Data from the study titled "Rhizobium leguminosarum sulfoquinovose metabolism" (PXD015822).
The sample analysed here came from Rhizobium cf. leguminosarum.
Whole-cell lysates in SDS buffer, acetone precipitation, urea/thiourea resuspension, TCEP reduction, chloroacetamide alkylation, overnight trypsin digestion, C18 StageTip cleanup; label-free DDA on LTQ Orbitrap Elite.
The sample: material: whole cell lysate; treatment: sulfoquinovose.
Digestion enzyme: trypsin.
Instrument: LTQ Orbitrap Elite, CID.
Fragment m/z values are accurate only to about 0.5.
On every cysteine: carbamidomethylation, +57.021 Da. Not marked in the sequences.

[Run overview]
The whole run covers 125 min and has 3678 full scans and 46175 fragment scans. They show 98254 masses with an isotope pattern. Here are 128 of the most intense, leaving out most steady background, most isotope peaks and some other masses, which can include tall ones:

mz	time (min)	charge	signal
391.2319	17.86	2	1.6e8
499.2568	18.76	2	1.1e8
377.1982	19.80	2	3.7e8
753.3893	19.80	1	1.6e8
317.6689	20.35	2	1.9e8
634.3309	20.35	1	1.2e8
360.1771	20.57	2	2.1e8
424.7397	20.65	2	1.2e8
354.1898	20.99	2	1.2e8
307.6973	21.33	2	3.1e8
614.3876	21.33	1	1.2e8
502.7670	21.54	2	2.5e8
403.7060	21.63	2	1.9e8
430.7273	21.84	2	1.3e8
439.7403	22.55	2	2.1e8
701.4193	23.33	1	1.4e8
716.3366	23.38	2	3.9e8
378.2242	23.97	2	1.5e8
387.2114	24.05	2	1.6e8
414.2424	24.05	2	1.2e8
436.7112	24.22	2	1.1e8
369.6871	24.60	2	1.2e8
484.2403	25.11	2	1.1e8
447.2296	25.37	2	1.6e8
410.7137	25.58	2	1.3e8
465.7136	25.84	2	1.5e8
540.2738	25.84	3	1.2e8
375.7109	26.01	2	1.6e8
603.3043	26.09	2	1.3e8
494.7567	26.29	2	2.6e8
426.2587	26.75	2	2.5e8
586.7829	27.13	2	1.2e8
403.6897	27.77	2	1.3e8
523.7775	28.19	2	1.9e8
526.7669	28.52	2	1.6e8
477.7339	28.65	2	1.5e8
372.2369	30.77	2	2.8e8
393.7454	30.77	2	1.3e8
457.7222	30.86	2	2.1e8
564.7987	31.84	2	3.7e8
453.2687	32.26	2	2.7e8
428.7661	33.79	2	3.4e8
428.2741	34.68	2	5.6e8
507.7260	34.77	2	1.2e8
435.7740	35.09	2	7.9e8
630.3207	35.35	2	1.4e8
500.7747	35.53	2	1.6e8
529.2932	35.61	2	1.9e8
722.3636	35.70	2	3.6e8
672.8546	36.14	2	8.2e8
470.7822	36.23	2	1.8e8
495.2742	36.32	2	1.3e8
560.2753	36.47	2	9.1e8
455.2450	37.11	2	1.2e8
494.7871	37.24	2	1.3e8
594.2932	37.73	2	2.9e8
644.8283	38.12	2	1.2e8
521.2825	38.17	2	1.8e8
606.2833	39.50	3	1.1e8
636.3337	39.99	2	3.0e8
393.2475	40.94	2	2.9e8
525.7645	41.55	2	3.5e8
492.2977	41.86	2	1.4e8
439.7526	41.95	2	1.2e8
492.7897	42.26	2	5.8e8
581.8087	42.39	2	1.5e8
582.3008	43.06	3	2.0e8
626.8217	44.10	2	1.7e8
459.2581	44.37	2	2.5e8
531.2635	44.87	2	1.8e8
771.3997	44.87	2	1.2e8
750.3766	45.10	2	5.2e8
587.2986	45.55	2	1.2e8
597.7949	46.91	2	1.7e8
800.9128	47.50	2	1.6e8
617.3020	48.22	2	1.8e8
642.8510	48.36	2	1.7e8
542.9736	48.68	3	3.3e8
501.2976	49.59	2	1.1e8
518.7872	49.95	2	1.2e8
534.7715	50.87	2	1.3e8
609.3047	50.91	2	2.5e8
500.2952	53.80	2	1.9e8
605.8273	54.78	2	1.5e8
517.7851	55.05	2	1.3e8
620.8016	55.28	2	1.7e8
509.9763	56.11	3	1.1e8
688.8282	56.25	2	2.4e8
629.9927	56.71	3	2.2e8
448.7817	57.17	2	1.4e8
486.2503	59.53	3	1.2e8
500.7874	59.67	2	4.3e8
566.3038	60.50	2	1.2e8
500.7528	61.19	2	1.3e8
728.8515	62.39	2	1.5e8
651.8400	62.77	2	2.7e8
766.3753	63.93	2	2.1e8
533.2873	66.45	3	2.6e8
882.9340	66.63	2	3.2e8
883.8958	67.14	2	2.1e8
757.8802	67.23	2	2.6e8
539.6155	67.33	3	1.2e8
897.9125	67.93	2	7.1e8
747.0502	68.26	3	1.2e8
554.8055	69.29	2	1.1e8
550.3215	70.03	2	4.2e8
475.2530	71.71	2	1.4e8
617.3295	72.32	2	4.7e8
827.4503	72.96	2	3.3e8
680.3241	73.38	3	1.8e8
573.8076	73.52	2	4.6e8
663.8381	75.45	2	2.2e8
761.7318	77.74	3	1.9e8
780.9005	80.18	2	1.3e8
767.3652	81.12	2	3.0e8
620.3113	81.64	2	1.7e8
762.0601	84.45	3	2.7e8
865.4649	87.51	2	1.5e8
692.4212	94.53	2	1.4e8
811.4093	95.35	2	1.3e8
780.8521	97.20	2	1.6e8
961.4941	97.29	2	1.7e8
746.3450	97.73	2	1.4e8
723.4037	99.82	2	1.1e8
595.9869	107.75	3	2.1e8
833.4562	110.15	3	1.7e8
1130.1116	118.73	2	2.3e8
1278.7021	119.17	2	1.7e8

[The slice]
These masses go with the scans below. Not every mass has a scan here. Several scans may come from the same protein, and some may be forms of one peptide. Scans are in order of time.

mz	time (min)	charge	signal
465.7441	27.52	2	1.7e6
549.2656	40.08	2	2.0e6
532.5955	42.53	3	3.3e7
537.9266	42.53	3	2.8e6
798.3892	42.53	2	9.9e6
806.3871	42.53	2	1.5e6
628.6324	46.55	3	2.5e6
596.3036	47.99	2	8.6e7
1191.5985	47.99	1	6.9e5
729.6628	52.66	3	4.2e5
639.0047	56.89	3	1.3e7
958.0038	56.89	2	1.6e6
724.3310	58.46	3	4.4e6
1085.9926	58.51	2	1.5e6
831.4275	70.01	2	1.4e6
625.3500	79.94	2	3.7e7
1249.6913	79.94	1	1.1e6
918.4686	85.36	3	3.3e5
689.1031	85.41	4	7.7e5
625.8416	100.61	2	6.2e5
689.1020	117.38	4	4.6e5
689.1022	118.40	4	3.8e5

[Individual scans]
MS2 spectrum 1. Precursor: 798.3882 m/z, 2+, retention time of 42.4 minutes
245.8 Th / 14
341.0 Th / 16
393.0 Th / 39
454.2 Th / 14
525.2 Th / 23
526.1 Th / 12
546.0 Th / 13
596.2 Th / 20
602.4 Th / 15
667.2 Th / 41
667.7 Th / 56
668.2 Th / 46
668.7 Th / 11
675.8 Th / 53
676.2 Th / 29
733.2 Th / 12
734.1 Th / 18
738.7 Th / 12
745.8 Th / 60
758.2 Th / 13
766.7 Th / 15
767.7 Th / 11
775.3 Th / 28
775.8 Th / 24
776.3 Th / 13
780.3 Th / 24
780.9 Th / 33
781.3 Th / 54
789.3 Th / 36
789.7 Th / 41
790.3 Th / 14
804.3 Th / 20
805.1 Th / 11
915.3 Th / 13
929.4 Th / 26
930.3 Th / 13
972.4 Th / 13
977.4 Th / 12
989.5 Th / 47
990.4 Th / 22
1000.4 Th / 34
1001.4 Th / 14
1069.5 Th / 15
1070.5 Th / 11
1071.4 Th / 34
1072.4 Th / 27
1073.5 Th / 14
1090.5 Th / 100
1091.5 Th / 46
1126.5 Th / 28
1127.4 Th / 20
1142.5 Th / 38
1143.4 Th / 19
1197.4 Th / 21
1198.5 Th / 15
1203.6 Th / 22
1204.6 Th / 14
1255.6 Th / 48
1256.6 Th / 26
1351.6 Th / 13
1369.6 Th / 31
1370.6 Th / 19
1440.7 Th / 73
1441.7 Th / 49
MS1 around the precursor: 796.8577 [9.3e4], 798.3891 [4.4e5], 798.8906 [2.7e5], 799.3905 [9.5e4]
Suggested sequence: MNFITGQHAAALNAH
ID confidence: secure
Protein: ABC transporter ATP-binding protein (HLI17_24950, A0A7Y2W874, Rhizobium laguerreae)
Annotated peaks: 341.0: y3, 393.0: b3, 454.2: y4, 525.2: y5, 596.2: y6, 602.4: y12^2, 667.2: y7, 675.8: y13^2, 775.3: b7-17, 789.7: precursor-18^2, 804.3: y8, 805.1: y8 M+1, 929.4: b8, 930.3: b8 M+1, 972.4: y10-17 or a9, 989.5: y10, 990.4: y10 M+1, 1000.4: b9, 1001.4: b9 M+1, 1071.4: b10, 1072.4: b10 M+1, 1090.5: y11, 1091.5: y11 M+1, 1142.5: b11, 1143.4: b11 M+1, 1203.6: y12, 1204.6: y12 M+1, 1255.6: b12, 1256.6: b12 M+1, 1351.6: b13-18, 1369.6: b13, 1370.6: b13 M+1, 1440.7: b14, 1441.7: b14 M+1

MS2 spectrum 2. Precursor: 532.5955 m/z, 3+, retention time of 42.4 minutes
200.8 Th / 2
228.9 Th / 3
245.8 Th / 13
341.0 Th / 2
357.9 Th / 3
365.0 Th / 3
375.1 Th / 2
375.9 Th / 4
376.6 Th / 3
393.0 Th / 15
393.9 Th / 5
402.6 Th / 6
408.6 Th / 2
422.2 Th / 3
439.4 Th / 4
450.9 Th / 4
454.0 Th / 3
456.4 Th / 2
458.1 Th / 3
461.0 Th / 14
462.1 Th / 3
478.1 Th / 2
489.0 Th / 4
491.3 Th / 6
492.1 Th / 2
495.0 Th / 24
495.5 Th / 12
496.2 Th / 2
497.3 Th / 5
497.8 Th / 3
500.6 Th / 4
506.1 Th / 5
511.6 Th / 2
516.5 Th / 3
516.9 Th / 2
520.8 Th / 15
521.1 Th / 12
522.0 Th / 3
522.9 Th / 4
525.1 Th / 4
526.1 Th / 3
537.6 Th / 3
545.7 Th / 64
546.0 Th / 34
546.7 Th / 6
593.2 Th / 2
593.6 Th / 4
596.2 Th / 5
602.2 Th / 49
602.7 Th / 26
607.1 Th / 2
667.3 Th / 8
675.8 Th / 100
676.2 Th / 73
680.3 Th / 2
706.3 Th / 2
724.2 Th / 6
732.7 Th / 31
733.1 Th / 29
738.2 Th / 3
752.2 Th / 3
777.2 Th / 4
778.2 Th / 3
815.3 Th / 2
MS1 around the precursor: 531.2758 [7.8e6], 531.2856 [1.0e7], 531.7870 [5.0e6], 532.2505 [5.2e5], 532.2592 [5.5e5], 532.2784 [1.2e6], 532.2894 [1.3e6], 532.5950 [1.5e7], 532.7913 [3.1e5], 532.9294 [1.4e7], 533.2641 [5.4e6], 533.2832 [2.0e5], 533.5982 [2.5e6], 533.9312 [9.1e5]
The same neutral mass as scan 1, in a different charge state and at about the same time. The peaks in common include scan 1's b3, y3, y5, y6, y7, y12^2 and y13^2.
Suggested sequence: MNFITGQHAAALNAH
ID confidence: secure
Protein: ABC transporter ATP-binding protein (HLI17_24950, A0A7Y2W874, Rhizobium laguerreae)
Annotated peaks: 245.8: b2, 341.0: y3, 393.0: b3, 393.9: b3 M+1, 402.6: y8^2, 495.0: y10^2, 500.6: b9^2, 506.1: b4, 525.1: y5, 545.7: y11^2, 596.2: y6, 602.2: y12^2, 607.1: b5, 667.3: y7, 675.8: y13^2, 732.7: y14^2

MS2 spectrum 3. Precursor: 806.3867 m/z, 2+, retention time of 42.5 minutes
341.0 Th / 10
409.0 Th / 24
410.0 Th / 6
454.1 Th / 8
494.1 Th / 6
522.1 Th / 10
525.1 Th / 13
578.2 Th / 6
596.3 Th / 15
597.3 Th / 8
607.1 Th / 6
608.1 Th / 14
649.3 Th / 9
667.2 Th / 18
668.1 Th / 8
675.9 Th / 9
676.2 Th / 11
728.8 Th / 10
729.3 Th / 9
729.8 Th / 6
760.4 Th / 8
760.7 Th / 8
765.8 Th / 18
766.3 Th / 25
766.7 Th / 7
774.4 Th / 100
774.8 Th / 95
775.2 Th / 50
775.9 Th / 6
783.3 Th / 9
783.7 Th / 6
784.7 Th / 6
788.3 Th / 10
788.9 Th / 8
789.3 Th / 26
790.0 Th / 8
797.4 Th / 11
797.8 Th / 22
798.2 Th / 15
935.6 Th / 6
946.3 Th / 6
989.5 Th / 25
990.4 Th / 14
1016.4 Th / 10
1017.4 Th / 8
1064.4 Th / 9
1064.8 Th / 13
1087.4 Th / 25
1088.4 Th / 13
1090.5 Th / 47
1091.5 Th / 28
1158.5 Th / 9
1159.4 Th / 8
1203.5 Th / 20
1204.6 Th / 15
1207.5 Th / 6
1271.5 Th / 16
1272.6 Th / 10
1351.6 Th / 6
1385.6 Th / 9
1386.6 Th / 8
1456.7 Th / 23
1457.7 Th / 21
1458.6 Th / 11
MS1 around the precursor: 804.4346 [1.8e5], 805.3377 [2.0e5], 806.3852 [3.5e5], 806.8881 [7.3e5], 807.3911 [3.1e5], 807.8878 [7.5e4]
Relative to scan 2, this peptide measures about 15.99 Da heavier. Recurring here: that scan's y3, y5, y6, y7 and y13^2. Moved by the same mass: scan 2's b3 to 409.0, b4 to 522.1.
Suggested sequence: M(ox)NFITGQHAAALNAH
ID confidence: secure
Protein: ABC transporter ATP-binding protein (HLI17_24950, A0A7Y2W874, Rhizobium laguerreae)
Annotated peaks: 341.0: y3, 409.0: b3, 410.0: b3 M+1, 454.1: y4, 494.1: a4, 522.1: b4, 525.1: y5, 578.2: y6-18, 596.3: y6, 667.2: y7, 668.1: y7 M+1, 675.9: y13^2, 728.8: b14^2, 797.4: precursor-18^2, 989.5: y10, 990.4: y10 M+1, 1016.4: b9, 1017.4: b9 M+1, 1087.4: b10, 1088.4: b10 M+1, 1090.5: y11, 1091.5: y11 M+1, 1158.5: b11, 1159.4: b11 M+1, 1203.5: y12, 1204.6: y12 M+1, 1271.5: b12, 1272.6: b12 M+1, 1385.6: b13, 1386.6: b13 M+1, 1456.7: b14, 1457.7: b14 M+1

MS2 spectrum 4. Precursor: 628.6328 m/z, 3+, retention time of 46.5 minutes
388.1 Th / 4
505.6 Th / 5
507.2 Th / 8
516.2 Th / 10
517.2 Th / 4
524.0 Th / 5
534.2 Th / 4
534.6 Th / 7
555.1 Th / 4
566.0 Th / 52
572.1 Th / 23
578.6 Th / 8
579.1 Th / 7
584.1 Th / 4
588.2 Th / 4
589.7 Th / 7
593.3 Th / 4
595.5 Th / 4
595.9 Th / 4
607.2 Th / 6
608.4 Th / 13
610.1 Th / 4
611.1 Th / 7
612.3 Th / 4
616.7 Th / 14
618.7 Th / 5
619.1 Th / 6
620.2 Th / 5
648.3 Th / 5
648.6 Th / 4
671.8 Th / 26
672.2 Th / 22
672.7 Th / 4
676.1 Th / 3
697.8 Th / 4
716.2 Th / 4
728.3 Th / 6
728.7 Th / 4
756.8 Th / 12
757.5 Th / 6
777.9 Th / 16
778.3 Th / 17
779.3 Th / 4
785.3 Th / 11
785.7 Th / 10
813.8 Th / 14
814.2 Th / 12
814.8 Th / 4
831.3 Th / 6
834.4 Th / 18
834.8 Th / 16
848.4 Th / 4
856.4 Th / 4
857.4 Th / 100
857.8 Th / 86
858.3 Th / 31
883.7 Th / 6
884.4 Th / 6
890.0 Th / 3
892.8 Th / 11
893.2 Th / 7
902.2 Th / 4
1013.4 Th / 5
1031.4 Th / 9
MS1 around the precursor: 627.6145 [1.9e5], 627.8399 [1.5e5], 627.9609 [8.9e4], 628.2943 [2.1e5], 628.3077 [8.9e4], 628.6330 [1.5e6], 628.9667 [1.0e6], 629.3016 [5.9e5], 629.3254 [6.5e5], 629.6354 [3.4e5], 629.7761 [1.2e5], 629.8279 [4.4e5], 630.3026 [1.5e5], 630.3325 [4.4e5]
Suggested sequence: no peptide assigned

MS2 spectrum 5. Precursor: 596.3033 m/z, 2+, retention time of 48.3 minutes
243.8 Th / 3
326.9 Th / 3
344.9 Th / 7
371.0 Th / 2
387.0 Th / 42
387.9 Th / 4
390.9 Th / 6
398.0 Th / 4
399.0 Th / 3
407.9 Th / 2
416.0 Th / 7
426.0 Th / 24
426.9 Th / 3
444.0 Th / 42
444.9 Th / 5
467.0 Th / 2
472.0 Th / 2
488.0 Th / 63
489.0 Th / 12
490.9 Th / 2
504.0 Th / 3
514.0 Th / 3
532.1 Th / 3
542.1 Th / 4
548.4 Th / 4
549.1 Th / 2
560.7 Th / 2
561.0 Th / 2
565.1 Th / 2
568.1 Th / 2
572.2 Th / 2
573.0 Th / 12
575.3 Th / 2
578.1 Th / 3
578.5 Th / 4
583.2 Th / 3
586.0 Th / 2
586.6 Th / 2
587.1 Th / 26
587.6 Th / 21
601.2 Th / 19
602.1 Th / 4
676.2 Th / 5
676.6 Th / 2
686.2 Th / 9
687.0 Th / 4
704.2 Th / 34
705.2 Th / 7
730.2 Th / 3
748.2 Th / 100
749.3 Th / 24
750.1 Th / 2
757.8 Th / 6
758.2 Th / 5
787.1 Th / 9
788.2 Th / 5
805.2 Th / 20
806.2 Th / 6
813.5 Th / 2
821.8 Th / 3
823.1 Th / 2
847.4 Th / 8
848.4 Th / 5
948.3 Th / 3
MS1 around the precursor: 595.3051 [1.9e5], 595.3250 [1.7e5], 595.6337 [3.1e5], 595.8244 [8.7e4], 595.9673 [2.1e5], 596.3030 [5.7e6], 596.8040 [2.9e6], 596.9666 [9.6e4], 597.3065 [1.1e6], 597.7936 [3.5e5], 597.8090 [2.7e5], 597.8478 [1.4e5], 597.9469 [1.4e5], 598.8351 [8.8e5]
Suggested sequence: AGDTVFLTPDR
ID confidence: secure
Protein: ABC transporter ATP-binding protein (HLI17_24950, A0A7Y2W874, Rhizobium laguerreae)
Annotated peaks: 243.8: b3, 326.9: b4-18, 344.9: b4, 387.0: y3, 387.9: y3 M+1, 416.0: a5, 426.0: b5-18, 426.9: b5-18 M+1, 444.0: b5, 444.9: b5 M+1, 488.0: y4, 489.0: y4 M+1, 532.1: y9^2, 573.0: b6-18, 583.2: y5-18, 587.1: precursor-18^2, 601.2: y5, 602.1: y5 M+1, 676.2: a7, 686.2: b7-18, 687.0: b7-18 M+1, 704.2: b7, 705.2: b7 M+1, 730.2: y6-18, 748.2: y6, 749.3: y6 M+1, 787.1: b8-18, 788.2: b8-18 M+1, 805.2: b8, 806.2: b8 M+1, 847.4: y7, 948.3: y8

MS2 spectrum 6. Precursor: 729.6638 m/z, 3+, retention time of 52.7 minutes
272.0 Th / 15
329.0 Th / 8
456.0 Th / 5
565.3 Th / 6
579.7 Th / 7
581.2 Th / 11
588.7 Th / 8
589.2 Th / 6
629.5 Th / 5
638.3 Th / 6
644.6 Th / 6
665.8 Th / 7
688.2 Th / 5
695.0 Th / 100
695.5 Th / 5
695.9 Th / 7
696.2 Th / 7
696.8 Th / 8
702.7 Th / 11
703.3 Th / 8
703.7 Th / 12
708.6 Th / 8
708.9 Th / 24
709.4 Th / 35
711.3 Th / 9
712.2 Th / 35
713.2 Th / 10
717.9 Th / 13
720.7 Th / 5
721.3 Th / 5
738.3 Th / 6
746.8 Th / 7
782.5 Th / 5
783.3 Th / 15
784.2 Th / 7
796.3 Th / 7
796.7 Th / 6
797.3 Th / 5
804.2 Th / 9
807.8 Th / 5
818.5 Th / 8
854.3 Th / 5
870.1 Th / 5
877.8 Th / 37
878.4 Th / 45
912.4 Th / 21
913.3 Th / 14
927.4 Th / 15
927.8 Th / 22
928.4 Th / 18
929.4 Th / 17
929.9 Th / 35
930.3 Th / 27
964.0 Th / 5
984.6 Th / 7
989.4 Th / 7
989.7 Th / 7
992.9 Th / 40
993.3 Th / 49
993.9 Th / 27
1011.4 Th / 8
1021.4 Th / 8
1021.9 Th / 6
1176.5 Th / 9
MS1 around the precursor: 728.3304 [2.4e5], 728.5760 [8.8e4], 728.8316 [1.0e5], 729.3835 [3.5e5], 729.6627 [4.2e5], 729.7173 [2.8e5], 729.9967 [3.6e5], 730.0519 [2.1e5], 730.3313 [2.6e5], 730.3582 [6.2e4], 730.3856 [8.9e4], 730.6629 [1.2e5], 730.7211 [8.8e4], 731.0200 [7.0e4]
Suggested sequence: TTMVYVTHDQVEAMTM(ox)ADK
ID confidence: favoured
Also possible: TTMVYVTHDQVEAM(ox)TMADK, outside chance
The fragments leave the site open.
Protein: ABC transporter ATP-binding protein (HLI17_24950, A0A7Y2W874, Rhizobium laguerreae)
Annotated peaks, taking the likeliest candidate: 581.2: y5, 588.7: b10^2, 638.3: b11^2, 696.8: y12^2, 702.7: b12^2, 712.2: y6, 713.2: y6 M+1, 746.8: y13^2, 783.3: y7, 784.2: y7 M+1, 804.2: b14^2, 854.3: b15^2, 878.4: y15^2, 912.4: y8, 913.3: y8 M+1, 927.4: y16^2, 928.4: b16^2, 993.3: y17^2, 1011.4: y9, 1176.5: b10

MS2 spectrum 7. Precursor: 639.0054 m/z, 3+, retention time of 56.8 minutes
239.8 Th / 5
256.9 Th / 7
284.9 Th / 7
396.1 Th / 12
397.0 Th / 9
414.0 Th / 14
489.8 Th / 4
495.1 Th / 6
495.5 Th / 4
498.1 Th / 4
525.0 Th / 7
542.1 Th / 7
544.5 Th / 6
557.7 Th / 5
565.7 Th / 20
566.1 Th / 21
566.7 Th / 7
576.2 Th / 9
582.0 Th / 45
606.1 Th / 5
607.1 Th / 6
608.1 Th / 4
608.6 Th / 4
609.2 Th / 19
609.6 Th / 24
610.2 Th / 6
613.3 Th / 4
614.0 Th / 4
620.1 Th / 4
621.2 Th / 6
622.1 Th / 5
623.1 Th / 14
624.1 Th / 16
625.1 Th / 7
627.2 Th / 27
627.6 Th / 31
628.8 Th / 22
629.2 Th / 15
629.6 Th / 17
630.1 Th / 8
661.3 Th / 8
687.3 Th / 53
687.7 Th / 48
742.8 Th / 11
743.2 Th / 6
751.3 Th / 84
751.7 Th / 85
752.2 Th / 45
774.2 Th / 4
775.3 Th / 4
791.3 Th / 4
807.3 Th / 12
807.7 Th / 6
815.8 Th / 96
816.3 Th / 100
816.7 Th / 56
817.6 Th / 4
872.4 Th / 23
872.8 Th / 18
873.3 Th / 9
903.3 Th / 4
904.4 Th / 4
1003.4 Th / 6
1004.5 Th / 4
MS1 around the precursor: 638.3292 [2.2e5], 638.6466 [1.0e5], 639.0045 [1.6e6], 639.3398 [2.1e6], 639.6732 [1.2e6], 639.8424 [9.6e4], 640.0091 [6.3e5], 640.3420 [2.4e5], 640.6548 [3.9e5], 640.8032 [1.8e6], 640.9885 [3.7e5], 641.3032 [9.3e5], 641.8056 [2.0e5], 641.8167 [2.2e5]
Suggested sequence: GNIEQVGSPLELYSRPR
ID confidence: probable
Protein: ABC transporter ATP-binding protein (HLI17_24950, A0A7Y2W874, Rhizobium laguerreae)
Annotated peaks: 396.1: b4-18 or y6^2, 414.0: b4, 566.1: y9^2, 582.0: y15^3, 609.6: y10^2, 687.3: y12^2, 751.7: y13^2, 807.3: y14-18^2 or y14-17^2, 816.3: y14^2, 872.4: y15^2

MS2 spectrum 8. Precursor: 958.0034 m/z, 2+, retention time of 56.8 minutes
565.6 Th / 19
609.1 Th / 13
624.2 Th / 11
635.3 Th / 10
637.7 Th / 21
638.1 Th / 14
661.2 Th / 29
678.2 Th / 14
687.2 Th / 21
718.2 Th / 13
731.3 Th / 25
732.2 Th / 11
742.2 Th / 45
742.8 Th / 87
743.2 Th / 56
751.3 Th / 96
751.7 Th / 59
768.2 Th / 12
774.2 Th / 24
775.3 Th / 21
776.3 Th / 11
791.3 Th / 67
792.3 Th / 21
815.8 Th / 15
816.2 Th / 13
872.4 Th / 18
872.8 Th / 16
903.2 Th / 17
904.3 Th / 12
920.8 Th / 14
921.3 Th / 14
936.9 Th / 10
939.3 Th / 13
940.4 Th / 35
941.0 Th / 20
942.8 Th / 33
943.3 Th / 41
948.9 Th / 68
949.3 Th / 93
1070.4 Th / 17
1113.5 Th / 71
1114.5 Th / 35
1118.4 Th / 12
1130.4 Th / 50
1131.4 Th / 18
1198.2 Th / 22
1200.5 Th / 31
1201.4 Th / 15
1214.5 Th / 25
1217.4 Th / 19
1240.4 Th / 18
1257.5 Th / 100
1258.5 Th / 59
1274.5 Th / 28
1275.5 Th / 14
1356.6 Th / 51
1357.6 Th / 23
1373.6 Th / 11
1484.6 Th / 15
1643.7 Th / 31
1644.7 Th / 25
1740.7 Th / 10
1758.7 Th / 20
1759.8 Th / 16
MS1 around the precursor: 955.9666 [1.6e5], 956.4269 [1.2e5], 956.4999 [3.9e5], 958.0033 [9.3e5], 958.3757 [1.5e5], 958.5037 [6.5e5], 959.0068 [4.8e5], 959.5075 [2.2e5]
Same neutral mass as scan 7, at another charge and at about the same time. The peaks in common include that scan's y9^2, y12^2, y13^2 and y15^2.
Suggested sequence: GNIEQVGSPLELYSRPR
ID confidence: secure
Protein: ABC transporter ATP-binding protein (HLI17_24950, A0A7Y2W874, Rhizobium laguerreae)
Annotated peaks: 565.6: y9^2, 624.2: b6-17, 637.7: y11^2, 661.2: y5-17, 678.2: y5, 687.2: y12^2, 751.3: y13^2, 768.2: b8-17, 774.2: y6-17, 791.3: y6, 792.3: y6 M+1, 815.8: y14^2, 872.4: y15^2, 949.3: precursor-18^2, 1130.4: y9, 1131.4: y9 M+1, 1217.4: y10, 1274.5: y11, 1275.5: y11 M+1, 1373.6: y12, 1484.6: y13-17, 1643.7: b15, 1644.7: b15 M+1, 1740.7: b16

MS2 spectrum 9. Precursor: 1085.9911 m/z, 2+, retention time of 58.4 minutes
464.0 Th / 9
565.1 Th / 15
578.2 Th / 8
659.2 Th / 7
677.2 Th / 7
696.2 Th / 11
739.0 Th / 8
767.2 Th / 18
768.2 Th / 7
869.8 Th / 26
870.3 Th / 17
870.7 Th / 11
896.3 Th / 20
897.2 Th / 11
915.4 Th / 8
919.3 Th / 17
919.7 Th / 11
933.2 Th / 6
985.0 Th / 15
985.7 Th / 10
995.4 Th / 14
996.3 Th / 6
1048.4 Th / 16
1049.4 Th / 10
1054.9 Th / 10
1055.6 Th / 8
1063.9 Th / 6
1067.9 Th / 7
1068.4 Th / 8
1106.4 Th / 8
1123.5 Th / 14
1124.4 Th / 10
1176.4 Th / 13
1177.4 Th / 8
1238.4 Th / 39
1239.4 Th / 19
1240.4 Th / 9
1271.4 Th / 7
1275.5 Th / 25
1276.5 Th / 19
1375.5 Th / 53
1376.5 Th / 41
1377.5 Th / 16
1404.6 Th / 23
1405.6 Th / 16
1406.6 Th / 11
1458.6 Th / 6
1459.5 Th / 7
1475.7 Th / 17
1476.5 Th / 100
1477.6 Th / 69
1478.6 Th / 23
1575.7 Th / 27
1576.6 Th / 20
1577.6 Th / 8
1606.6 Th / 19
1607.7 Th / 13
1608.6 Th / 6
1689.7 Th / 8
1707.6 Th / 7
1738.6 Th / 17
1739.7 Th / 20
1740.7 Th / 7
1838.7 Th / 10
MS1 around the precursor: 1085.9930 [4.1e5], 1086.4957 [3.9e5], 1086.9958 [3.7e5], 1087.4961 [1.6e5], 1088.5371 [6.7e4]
Suggested sequence: TTMVYVTHDQVEAMTMADK
ID confidence: probable
Protein: ABC transporter ATP-binding protein (HLI17_24950, A0A7Y2W874, Rhizobium laguerreae)
Annotated peaks: 464.0: y4, 565.1: y5, 578.2: b5-18, 677.2: b6-18, 696.2: y6, 739.0: y13^2, 767.2: y7, 869.8: y15^2, 896.3: y8, 897.2: y8 M+1, 915.4: b8-18, 919.3: y16^2, 933.2: b8, 985.0: y17^2, 995.4: y9, 996.3: y9 M+1, 1048.4: b9, 1049.4: b9 M+1, 1106.4: y10-17, 1123.5: y10, 1124.4: y10 M+1, 1176.4: b10, 1177.4: b10 M+1, 1238.4: y11, 1239.4: y11 M+1, 1275.5: b11, 1276.5: b11 M+1, 1375.5: y12, 1376.5: y12 M+1, 1404.6: b12, 1405.6: b12 M+1, 1459.5: y13-17, 1475.7: b13, 1476.5: y13, 1477.6: y13 M+1, 1575.7: y14, 1576.6: y14 M+1, 1606.6: b14, 1607.7: b14 M+1, 1689.7: b15-18, 1707.6: b15, 1738.6: y15, 1739.7: y15 M+1, 1838.7: b16

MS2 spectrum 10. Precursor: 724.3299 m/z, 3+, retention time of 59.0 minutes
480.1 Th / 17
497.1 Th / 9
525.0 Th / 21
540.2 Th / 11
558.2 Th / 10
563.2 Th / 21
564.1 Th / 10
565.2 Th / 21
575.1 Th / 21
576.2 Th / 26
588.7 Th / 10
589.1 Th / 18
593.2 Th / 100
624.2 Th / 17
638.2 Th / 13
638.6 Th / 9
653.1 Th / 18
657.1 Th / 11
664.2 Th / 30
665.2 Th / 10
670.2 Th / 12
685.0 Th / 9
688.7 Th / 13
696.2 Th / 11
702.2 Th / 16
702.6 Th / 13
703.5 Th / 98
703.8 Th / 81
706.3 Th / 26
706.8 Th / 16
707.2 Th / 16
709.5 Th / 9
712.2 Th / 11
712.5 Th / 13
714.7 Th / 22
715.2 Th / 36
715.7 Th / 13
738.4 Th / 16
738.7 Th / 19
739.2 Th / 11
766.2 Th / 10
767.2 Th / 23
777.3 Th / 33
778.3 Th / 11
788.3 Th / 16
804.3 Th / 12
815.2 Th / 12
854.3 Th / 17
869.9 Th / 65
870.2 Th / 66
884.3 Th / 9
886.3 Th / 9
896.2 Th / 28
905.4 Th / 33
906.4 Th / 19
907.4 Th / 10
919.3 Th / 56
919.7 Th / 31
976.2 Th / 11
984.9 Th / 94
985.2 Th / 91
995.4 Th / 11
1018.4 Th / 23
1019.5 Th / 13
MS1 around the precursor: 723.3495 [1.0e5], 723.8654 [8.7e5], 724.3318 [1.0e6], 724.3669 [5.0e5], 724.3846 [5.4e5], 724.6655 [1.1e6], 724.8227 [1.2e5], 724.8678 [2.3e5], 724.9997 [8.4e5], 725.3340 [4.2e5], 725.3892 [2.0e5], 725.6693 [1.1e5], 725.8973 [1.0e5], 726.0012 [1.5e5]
Same neutral mass as scan 9, at another charge. The peaks in common include scan 9's y5, y6, y7, y8, y9, y15^2, y16^2 and y17^2.
Suggested sequence: TTMVYVTHDQVEAMTMADK
ID confidence: secure
Protein: ABC transporter ATP-binding protein (HLI17_24950, A0A7Y2W874, Rhizobium laguerreae)
Annotated peaks: 565.2: y5, 588.7: b10^2, 638.2: b11^2, 696.2: y6, 738.4: b13^2, 767.2: y7, 788.3: y14^2, 854.3: b15^2, 870.2: y15^2, 896.2: y8, 919.3: y16^2, 984.9: y17^2, 995.4: y9

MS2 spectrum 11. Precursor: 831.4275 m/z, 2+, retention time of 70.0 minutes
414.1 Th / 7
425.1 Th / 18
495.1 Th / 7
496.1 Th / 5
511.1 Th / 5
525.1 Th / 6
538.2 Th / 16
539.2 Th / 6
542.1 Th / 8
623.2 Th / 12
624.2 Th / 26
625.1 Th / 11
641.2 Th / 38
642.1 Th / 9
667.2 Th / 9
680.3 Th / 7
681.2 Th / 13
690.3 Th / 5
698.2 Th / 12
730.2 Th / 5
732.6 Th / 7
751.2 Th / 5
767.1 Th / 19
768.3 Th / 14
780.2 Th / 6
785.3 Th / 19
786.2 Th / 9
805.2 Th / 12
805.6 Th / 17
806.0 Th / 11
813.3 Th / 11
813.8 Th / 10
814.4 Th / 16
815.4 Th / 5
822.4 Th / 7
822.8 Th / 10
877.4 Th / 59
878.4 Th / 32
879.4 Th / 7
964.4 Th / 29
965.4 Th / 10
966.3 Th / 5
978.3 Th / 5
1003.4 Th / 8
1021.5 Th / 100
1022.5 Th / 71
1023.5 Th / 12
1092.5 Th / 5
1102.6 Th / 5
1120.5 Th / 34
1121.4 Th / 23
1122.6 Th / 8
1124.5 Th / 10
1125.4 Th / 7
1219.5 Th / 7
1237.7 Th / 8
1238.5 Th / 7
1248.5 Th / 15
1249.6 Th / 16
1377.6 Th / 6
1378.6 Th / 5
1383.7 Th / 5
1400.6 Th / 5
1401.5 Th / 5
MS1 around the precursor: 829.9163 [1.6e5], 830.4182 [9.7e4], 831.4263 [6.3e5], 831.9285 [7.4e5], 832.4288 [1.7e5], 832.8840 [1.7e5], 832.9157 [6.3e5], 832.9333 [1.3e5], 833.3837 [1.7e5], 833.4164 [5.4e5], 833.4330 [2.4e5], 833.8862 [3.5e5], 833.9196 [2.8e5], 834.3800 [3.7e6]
Against scan 8, this peptide measures about 253.15 Da lighter. Shifted by that mass: that scan's y5 to 425.1 (y3 here), y6 to 538.2 (y4 here), y9 to 877.4 (y7 here), y10 to 964.4 (y8 here), y11 to 1021.5 (y9 here).
Suggested sequence: GNIEQVGSPLELYSR
ID confidence: secure
Protein: ABC transporter ATP-binding protein (HLI17_24950, A0A7Y2W874, Rhizobium laguerreae)
Annotated peaks: 414.1: b4, 425.1: y3, 511.1: y9^2, 525.1: b5-17, 538.2: y4, 539.2: y4 M+1, 542.1: b5, 623.2: b6-18, 624.2: b6-17, 625.1: b6-17 M+1, 641.2: b6, 642.1: b6 M+1, 667.2: y5, 681.2: b7-17, 698.2: b7, 780.2: y6, 785.3: b8, 786.2: b8 M+1, 822.4: precursor-18^2, 877.4: y7, 878.4: y7 M+1, 964.4: y8, 965.4: y8 M+1, 978.3: b10-17, 1003.4: y9-18, 1021.5: y9, 1022.5: y9 M+1, 1102.6: y10-18, 1120.5: y10, 1121.4: y10 M+1, 1124.5: b11, 1125.4: b11 M+1, 1219.5: b12-18, 1248.5: y11, 1377.6: y12, 1378.6: y12 M+1, 1383.7: b13-17, 1400.6: b13, 1401.5: b13 M+1

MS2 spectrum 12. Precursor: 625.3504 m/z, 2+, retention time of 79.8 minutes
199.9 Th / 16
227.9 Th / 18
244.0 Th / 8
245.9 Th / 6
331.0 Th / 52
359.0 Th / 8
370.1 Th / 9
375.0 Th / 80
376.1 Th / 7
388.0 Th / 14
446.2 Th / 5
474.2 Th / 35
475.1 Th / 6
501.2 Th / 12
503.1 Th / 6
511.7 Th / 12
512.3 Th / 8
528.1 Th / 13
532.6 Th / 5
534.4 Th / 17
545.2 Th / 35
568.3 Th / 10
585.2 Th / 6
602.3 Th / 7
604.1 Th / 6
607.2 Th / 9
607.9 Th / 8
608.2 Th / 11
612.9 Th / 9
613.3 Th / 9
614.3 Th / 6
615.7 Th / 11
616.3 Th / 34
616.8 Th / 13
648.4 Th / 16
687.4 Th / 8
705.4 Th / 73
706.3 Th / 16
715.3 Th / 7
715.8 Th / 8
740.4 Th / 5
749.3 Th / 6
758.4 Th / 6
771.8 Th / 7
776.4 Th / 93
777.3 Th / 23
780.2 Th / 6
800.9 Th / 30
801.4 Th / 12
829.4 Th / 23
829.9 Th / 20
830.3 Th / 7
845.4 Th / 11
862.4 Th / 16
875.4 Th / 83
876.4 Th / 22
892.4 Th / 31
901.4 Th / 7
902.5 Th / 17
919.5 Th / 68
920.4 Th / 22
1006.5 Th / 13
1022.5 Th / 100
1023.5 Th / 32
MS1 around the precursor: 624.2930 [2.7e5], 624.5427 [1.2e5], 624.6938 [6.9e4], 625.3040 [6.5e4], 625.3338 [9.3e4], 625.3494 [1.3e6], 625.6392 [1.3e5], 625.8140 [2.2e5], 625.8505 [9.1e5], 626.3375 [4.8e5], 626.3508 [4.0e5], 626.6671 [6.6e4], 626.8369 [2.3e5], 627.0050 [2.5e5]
Suggested sequence: NLFVAGFIGSPK
ID confidence: secure
Protein: ABC transporter ATP-binding protein (HLI17_24950, A0A7Y2W874, Rhizobium laguerreae)
Annotated peaks: 244.0: y2, 331.0: y3, 370.1: y4-18, 375.0: b3, 376.1: b3 M+1, 388.0: y4, 446.2: a4, 474.2: b4, 475.1: b4 M+1, 501.2: y5, 511.7: y10^2, 545.2: b5, 568.3: y11^2, 585.2: b6-17, 602.3: b6, 616.3: precursor-18^2, 648.4: y6, 687.4: y7-18, 705.4: y7, 706.3: y7 M+1, 749.3: b7, 758.4: y8-18, 776.4: y8, 777.3: y8 M+1, 845.4: b8-17, 862.4: b8, 875.4: y9, 876.4: y9 M+1, 901.4: b9-18, 902.5: b9-17, 919.5: b9, 920.4: b9 M+1, 1006.5: b10, 1022.5: y10, 1023.5: y10 M+1

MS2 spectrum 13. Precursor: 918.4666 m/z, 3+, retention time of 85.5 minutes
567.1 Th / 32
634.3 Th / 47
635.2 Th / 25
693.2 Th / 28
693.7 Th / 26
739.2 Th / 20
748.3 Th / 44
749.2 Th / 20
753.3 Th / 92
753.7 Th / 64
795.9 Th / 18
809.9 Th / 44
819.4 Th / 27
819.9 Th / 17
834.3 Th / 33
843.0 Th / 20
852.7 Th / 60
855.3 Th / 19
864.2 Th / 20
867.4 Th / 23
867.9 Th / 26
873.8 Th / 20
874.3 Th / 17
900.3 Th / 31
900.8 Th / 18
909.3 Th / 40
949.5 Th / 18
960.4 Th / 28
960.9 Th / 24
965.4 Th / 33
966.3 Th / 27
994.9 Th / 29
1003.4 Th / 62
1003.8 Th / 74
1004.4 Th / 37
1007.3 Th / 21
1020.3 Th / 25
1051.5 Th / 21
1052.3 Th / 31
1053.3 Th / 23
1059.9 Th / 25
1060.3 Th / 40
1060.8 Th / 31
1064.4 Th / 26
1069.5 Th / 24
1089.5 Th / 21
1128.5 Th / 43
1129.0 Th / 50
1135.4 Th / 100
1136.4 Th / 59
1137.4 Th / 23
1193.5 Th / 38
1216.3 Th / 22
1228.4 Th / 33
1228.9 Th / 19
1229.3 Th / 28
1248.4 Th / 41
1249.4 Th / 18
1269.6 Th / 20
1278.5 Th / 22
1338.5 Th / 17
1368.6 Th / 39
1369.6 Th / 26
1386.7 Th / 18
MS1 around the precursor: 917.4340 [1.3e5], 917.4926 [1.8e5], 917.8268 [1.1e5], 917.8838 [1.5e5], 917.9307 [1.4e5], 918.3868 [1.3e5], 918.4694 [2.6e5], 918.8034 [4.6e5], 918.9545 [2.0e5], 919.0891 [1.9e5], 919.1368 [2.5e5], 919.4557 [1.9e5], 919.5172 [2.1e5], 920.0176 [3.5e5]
Suggested sequence: VVVAEHLGSDTFLHIDADSIGMVTAR
ID confidence: secure
Protein: ABC transporter ATP-binding protein (HLI17_24950, A0A7Y2W874, Rhizobium laguerreae)
Annotated peaks: 634.3: y6, 693.2: y13^2, 748.3: b7, 749.2: b7 M+1, 753.3: b14^2, 795.9: y22^3, 809.9: b15^2, 819.4: y23^3, 834.3: y8, 852.7: y24^3, 867.4: b16^2, 873.8: y16^2, 949.5: y9, 960.4: b18^2, 1003.4: y19^2, 1007.3: b10, 1020.3: y10, 1059.9: y20^2, 1060.8: b20^2, 1129.0: y21^2, 1135.4: y11, 1136.4: y11 M+1, 1193.5: y22^2, 1228.4: y23^2, 1248.4: y12, 1249.4: y12 M+1, 1278.5: y24^2, 1368.6: b13, 1369.6: b13 M+1

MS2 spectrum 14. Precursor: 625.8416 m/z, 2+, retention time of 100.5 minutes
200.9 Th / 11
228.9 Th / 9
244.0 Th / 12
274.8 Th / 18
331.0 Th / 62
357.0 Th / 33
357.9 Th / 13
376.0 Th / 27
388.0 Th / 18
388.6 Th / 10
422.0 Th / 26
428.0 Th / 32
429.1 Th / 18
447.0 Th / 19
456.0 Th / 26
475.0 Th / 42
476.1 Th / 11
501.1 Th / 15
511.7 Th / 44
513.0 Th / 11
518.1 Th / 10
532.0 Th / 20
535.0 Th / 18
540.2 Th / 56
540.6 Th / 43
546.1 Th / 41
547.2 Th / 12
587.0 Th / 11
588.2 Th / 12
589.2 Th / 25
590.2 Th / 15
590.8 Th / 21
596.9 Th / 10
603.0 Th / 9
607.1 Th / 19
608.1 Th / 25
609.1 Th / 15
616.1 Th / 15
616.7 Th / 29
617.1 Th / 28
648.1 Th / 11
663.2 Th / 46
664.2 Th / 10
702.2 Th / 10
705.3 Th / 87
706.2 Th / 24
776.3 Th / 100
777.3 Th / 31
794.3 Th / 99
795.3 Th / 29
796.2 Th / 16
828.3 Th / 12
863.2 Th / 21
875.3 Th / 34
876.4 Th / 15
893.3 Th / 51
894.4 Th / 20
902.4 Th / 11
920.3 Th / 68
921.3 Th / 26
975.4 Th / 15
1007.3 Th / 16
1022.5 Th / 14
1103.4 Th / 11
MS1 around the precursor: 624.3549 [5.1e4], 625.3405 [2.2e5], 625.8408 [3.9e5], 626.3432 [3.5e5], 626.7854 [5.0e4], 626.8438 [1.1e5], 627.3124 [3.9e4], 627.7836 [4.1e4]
Relative to scan 12, this peptide measures about 0.98 Da heavier. Recurring here: scan 12's y4, y5, y6, y7, y8, y9, y10 and y10^2.
Suggested sequence: N(deam)LFVAGFIGSPK
ID confidence: secure
Protein: ABC transporter ATP-binding protein (HLI17_24950, A0A7Y2W874, Rhizobium laguerreae)
Annotated peaks: 200.9: a2, 228.9: b2, 244.0: y2, 331.0: y3, 376.0: b3, 388.0: y4, 388.6: y8^2, 447.0: a4, 475.0: b4, 476.1: b4 M+1, 501.1: y5, 511.7: y10^2, 518.1: a5, 546.1: b5, 547.2: b5 M+1, 603.0: b6, 616.7: precursor-18^2, 648.1: y6, 705.3: y7, 706.2: y7 M+1, 776.3: y8, 777.3: y8 M+1, 863.2: b8, 875.3: y9, 876.4: y9 M+1, 902.4: b9-18, 920.3: b9, 921.3: b9 M+1, 1007.3: b10, 1022.5: y10

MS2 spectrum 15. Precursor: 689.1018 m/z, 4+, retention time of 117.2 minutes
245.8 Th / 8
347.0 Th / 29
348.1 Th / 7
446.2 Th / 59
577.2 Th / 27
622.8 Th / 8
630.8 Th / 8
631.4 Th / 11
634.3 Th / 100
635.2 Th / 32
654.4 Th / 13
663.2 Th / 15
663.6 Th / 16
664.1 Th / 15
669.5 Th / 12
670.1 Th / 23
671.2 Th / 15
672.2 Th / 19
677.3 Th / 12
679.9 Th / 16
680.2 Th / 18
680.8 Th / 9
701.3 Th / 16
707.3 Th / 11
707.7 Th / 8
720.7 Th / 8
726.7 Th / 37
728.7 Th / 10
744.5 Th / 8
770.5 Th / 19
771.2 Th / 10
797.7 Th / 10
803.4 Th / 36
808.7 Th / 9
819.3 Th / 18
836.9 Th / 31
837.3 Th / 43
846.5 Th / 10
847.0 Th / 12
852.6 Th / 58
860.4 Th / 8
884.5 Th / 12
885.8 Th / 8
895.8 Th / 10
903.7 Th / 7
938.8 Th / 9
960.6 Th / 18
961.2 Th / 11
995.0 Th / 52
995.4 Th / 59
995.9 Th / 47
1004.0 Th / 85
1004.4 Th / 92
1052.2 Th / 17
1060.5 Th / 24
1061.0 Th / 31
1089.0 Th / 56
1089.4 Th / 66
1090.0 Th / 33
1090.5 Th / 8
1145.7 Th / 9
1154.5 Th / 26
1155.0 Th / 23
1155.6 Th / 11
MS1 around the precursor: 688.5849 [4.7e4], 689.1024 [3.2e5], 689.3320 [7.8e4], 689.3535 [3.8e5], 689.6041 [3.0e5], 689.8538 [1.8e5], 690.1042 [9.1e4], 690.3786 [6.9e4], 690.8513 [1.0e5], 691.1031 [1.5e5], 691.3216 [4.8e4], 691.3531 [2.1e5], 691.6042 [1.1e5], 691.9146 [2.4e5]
Same neutral mass as scan 13, at another charge, but 32 min later. Recurring here: that scan's b18^2, b20^2, y6 and y24^3.
Suggested sequence: VVVAEHLGSDTFLHIDADSIGMVTAR
ID confidence: probable
Protein: ABC transporter ATP-binding protein (HLI17_24950, A0A7Y2W874, Rhizobium laguerreae)
Annotated peaks: 347.0: y3, 446.2: y4, 577.2: y5, 634.3: y6, 669.5: y19^3 or b19^3, 707.3: y20^3 or b20^3, 726.7: b21^3, 744.5: b14-18^2, 836.9: b24^3, 852.6: y24^3, 960.6: b18^2, 1004.4: b19^2, 1061.0: b20^2, 1089.4: b21^2, 1154.5: b22^2

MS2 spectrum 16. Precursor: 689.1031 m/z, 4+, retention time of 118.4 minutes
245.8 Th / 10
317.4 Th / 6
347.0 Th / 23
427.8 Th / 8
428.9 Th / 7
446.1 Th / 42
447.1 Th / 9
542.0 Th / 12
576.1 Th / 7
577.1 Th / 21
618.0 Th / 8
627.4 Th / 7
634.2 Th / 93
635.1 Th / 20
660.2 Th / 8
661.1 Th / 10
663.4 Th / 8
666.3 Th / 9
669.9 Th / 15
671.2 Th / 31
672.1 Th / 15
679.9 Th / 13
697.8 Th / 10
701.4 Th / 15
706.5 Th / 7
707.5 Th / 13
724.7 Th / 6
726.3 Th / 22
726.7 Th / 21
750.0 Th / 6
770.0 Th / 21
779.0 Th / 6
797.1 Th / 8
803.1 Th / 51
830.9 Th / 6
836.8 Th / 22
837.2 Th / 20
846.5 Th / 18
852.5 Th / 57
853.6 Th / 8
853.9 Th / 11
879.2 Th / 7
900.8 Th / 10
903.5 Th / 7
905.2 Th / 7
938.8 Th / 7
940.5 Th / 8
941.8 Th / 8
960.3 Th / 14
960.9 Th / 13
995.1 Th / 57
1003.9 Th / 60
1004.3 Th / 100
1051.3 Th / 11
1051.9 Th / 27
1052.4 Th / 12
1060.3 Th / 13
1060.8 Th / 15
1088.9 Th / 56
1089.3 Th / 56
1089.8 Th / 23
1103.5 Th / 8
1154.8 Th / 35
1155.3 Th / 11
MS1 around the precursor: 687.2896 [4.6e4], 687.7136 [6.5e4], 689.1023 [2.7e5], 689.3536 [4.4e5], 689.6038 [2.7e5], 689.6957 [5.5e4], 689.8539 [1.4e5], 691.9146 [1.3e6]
Same precursor as scan 15. Shared peaks include scan 15's b21^2, b22^2, b24^3, y3, y4, y5, y6 and y24^3.
Suggested sequence: VVVAEHLGSDTFLHIDADSIGMVTAR
ID confidence: probable
Protein: ABC transporter ATP-binding protein (HLI17_24950, A0A7Y2W874, Rhizobium laguerreae)
Annotated peaks: 245.8: y2, 347.0: y3, 446.1: y4, 447.1: y4 M+1, 577.1: y5, 634.2: y6, 750.0: y14^2, 770.0: b22^3, 803.1: b23^3, 836.8: b24^3, 852.5: y24^3, 960.3: b18^2, 1004.3: b19^2, 1060.8: b20^2, 1088.9: b21^2, 1154.8: b22^2

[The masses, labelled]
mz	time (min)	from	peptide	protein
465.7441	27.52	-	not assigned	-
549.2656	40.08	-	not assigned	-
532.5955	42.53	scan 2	MNFITGQHAAALNAH	ABC transporter ATP-binding protein (A0A7Y2W874)
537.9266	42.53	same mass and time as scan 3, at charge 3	M(ox)NFITGQHAAALNAH	ABC transporter ATP-binding protein (A0A7Y2W874)
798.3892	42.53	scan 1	MNFITGQHAAALNAH	ABC transporter ATP-binding protein (A0A7Y2W874)
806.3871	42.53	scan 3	M(ox)NFITGQHAAALNAH	ABC transporter ATP-binding protein (A0A7Y2W874)
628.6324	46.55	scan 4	not assigned	-
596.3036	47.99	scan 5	AGDTVFLTPDR	ABC transporter ATP-binding protein (A0A7Y2W874)
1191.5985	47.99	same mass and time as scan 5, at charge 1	AGDTVFLTPDR	ABC transporter ATP-binding protein (A0A7Y2W874)
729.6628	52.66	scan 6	TTMVYVTHDQVEAMTM(ox)ADK (site uncertain)	ABC transporter ATP-binding protein (A0A7Y2W874)
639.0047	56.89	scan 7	GNIEQVGSPLELYSRPR	ABC transporter ATP-binding protein (A0A7Y2W874)
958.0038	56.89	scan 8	GNIEQVGSPLELYSRPR	ABC transporter ATP-binding protein (A0A7Y2W874)
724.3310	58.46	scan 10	TTMVYVTHDQVEAMTMADK	ABC transporter ATP-binding protein (A0A7Y2W874)
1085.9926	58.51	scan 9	TTMVYVTHDQVEAMTMADK	ABC transporter ATP-binding protein (A0A7Y2W874)
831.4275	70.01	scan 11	GNIEQVGSPLELYSR	ABC transporter ATP-binding protein (A0A7Y2W874)
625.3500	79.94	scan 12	NLFVAGFIGSPK	ABC transporter ATP-binding protein (A0A7Y2W874)
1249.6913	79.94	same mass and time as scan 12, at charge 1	NLFVAGFIGSPK	ABC transporter ATP-binding protein (A0A7Y2W874)
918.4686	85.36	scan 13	VVVAEHLGSDTFLHIDADSIGMVTAR	ABC transporter ATP-binding protein (A0A7Y2W874)
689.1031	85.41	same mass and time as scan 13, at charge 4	VVVAEHLGSDTFLHIDADSIGMVTAR	ABC transporter ATP-binding protein (A0A7Y2W874)
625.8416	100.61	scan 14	N(deam)LFVAGFIGSPK	ABC transporter ATP-binding protein (A0A7Y2W874)
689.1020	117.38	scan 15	VVVAEHLGSDTFLHIDADSIGMVTAR	ABC transporter ATP-binding protein (A0A7Y2W874)
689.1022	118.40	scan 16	VVVAEHLGSDTFLHIDADSIGMVTAR	ABC transporter ATP-binding protein (A0A7Y2W874)

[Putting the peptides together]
- Scans 1, 2, 3, 5, 6, 7, 8, 9, 10, 11, 12, 13, 14, 15 and 16: 7 peptides of ABC transporter ATP-binding protein (HLI17_24950, A0A7Y2W874, Rhizobium laguerreae). These scans cover residues 185-203, 210-253, 275-300 and 309-319 of its 332 residues.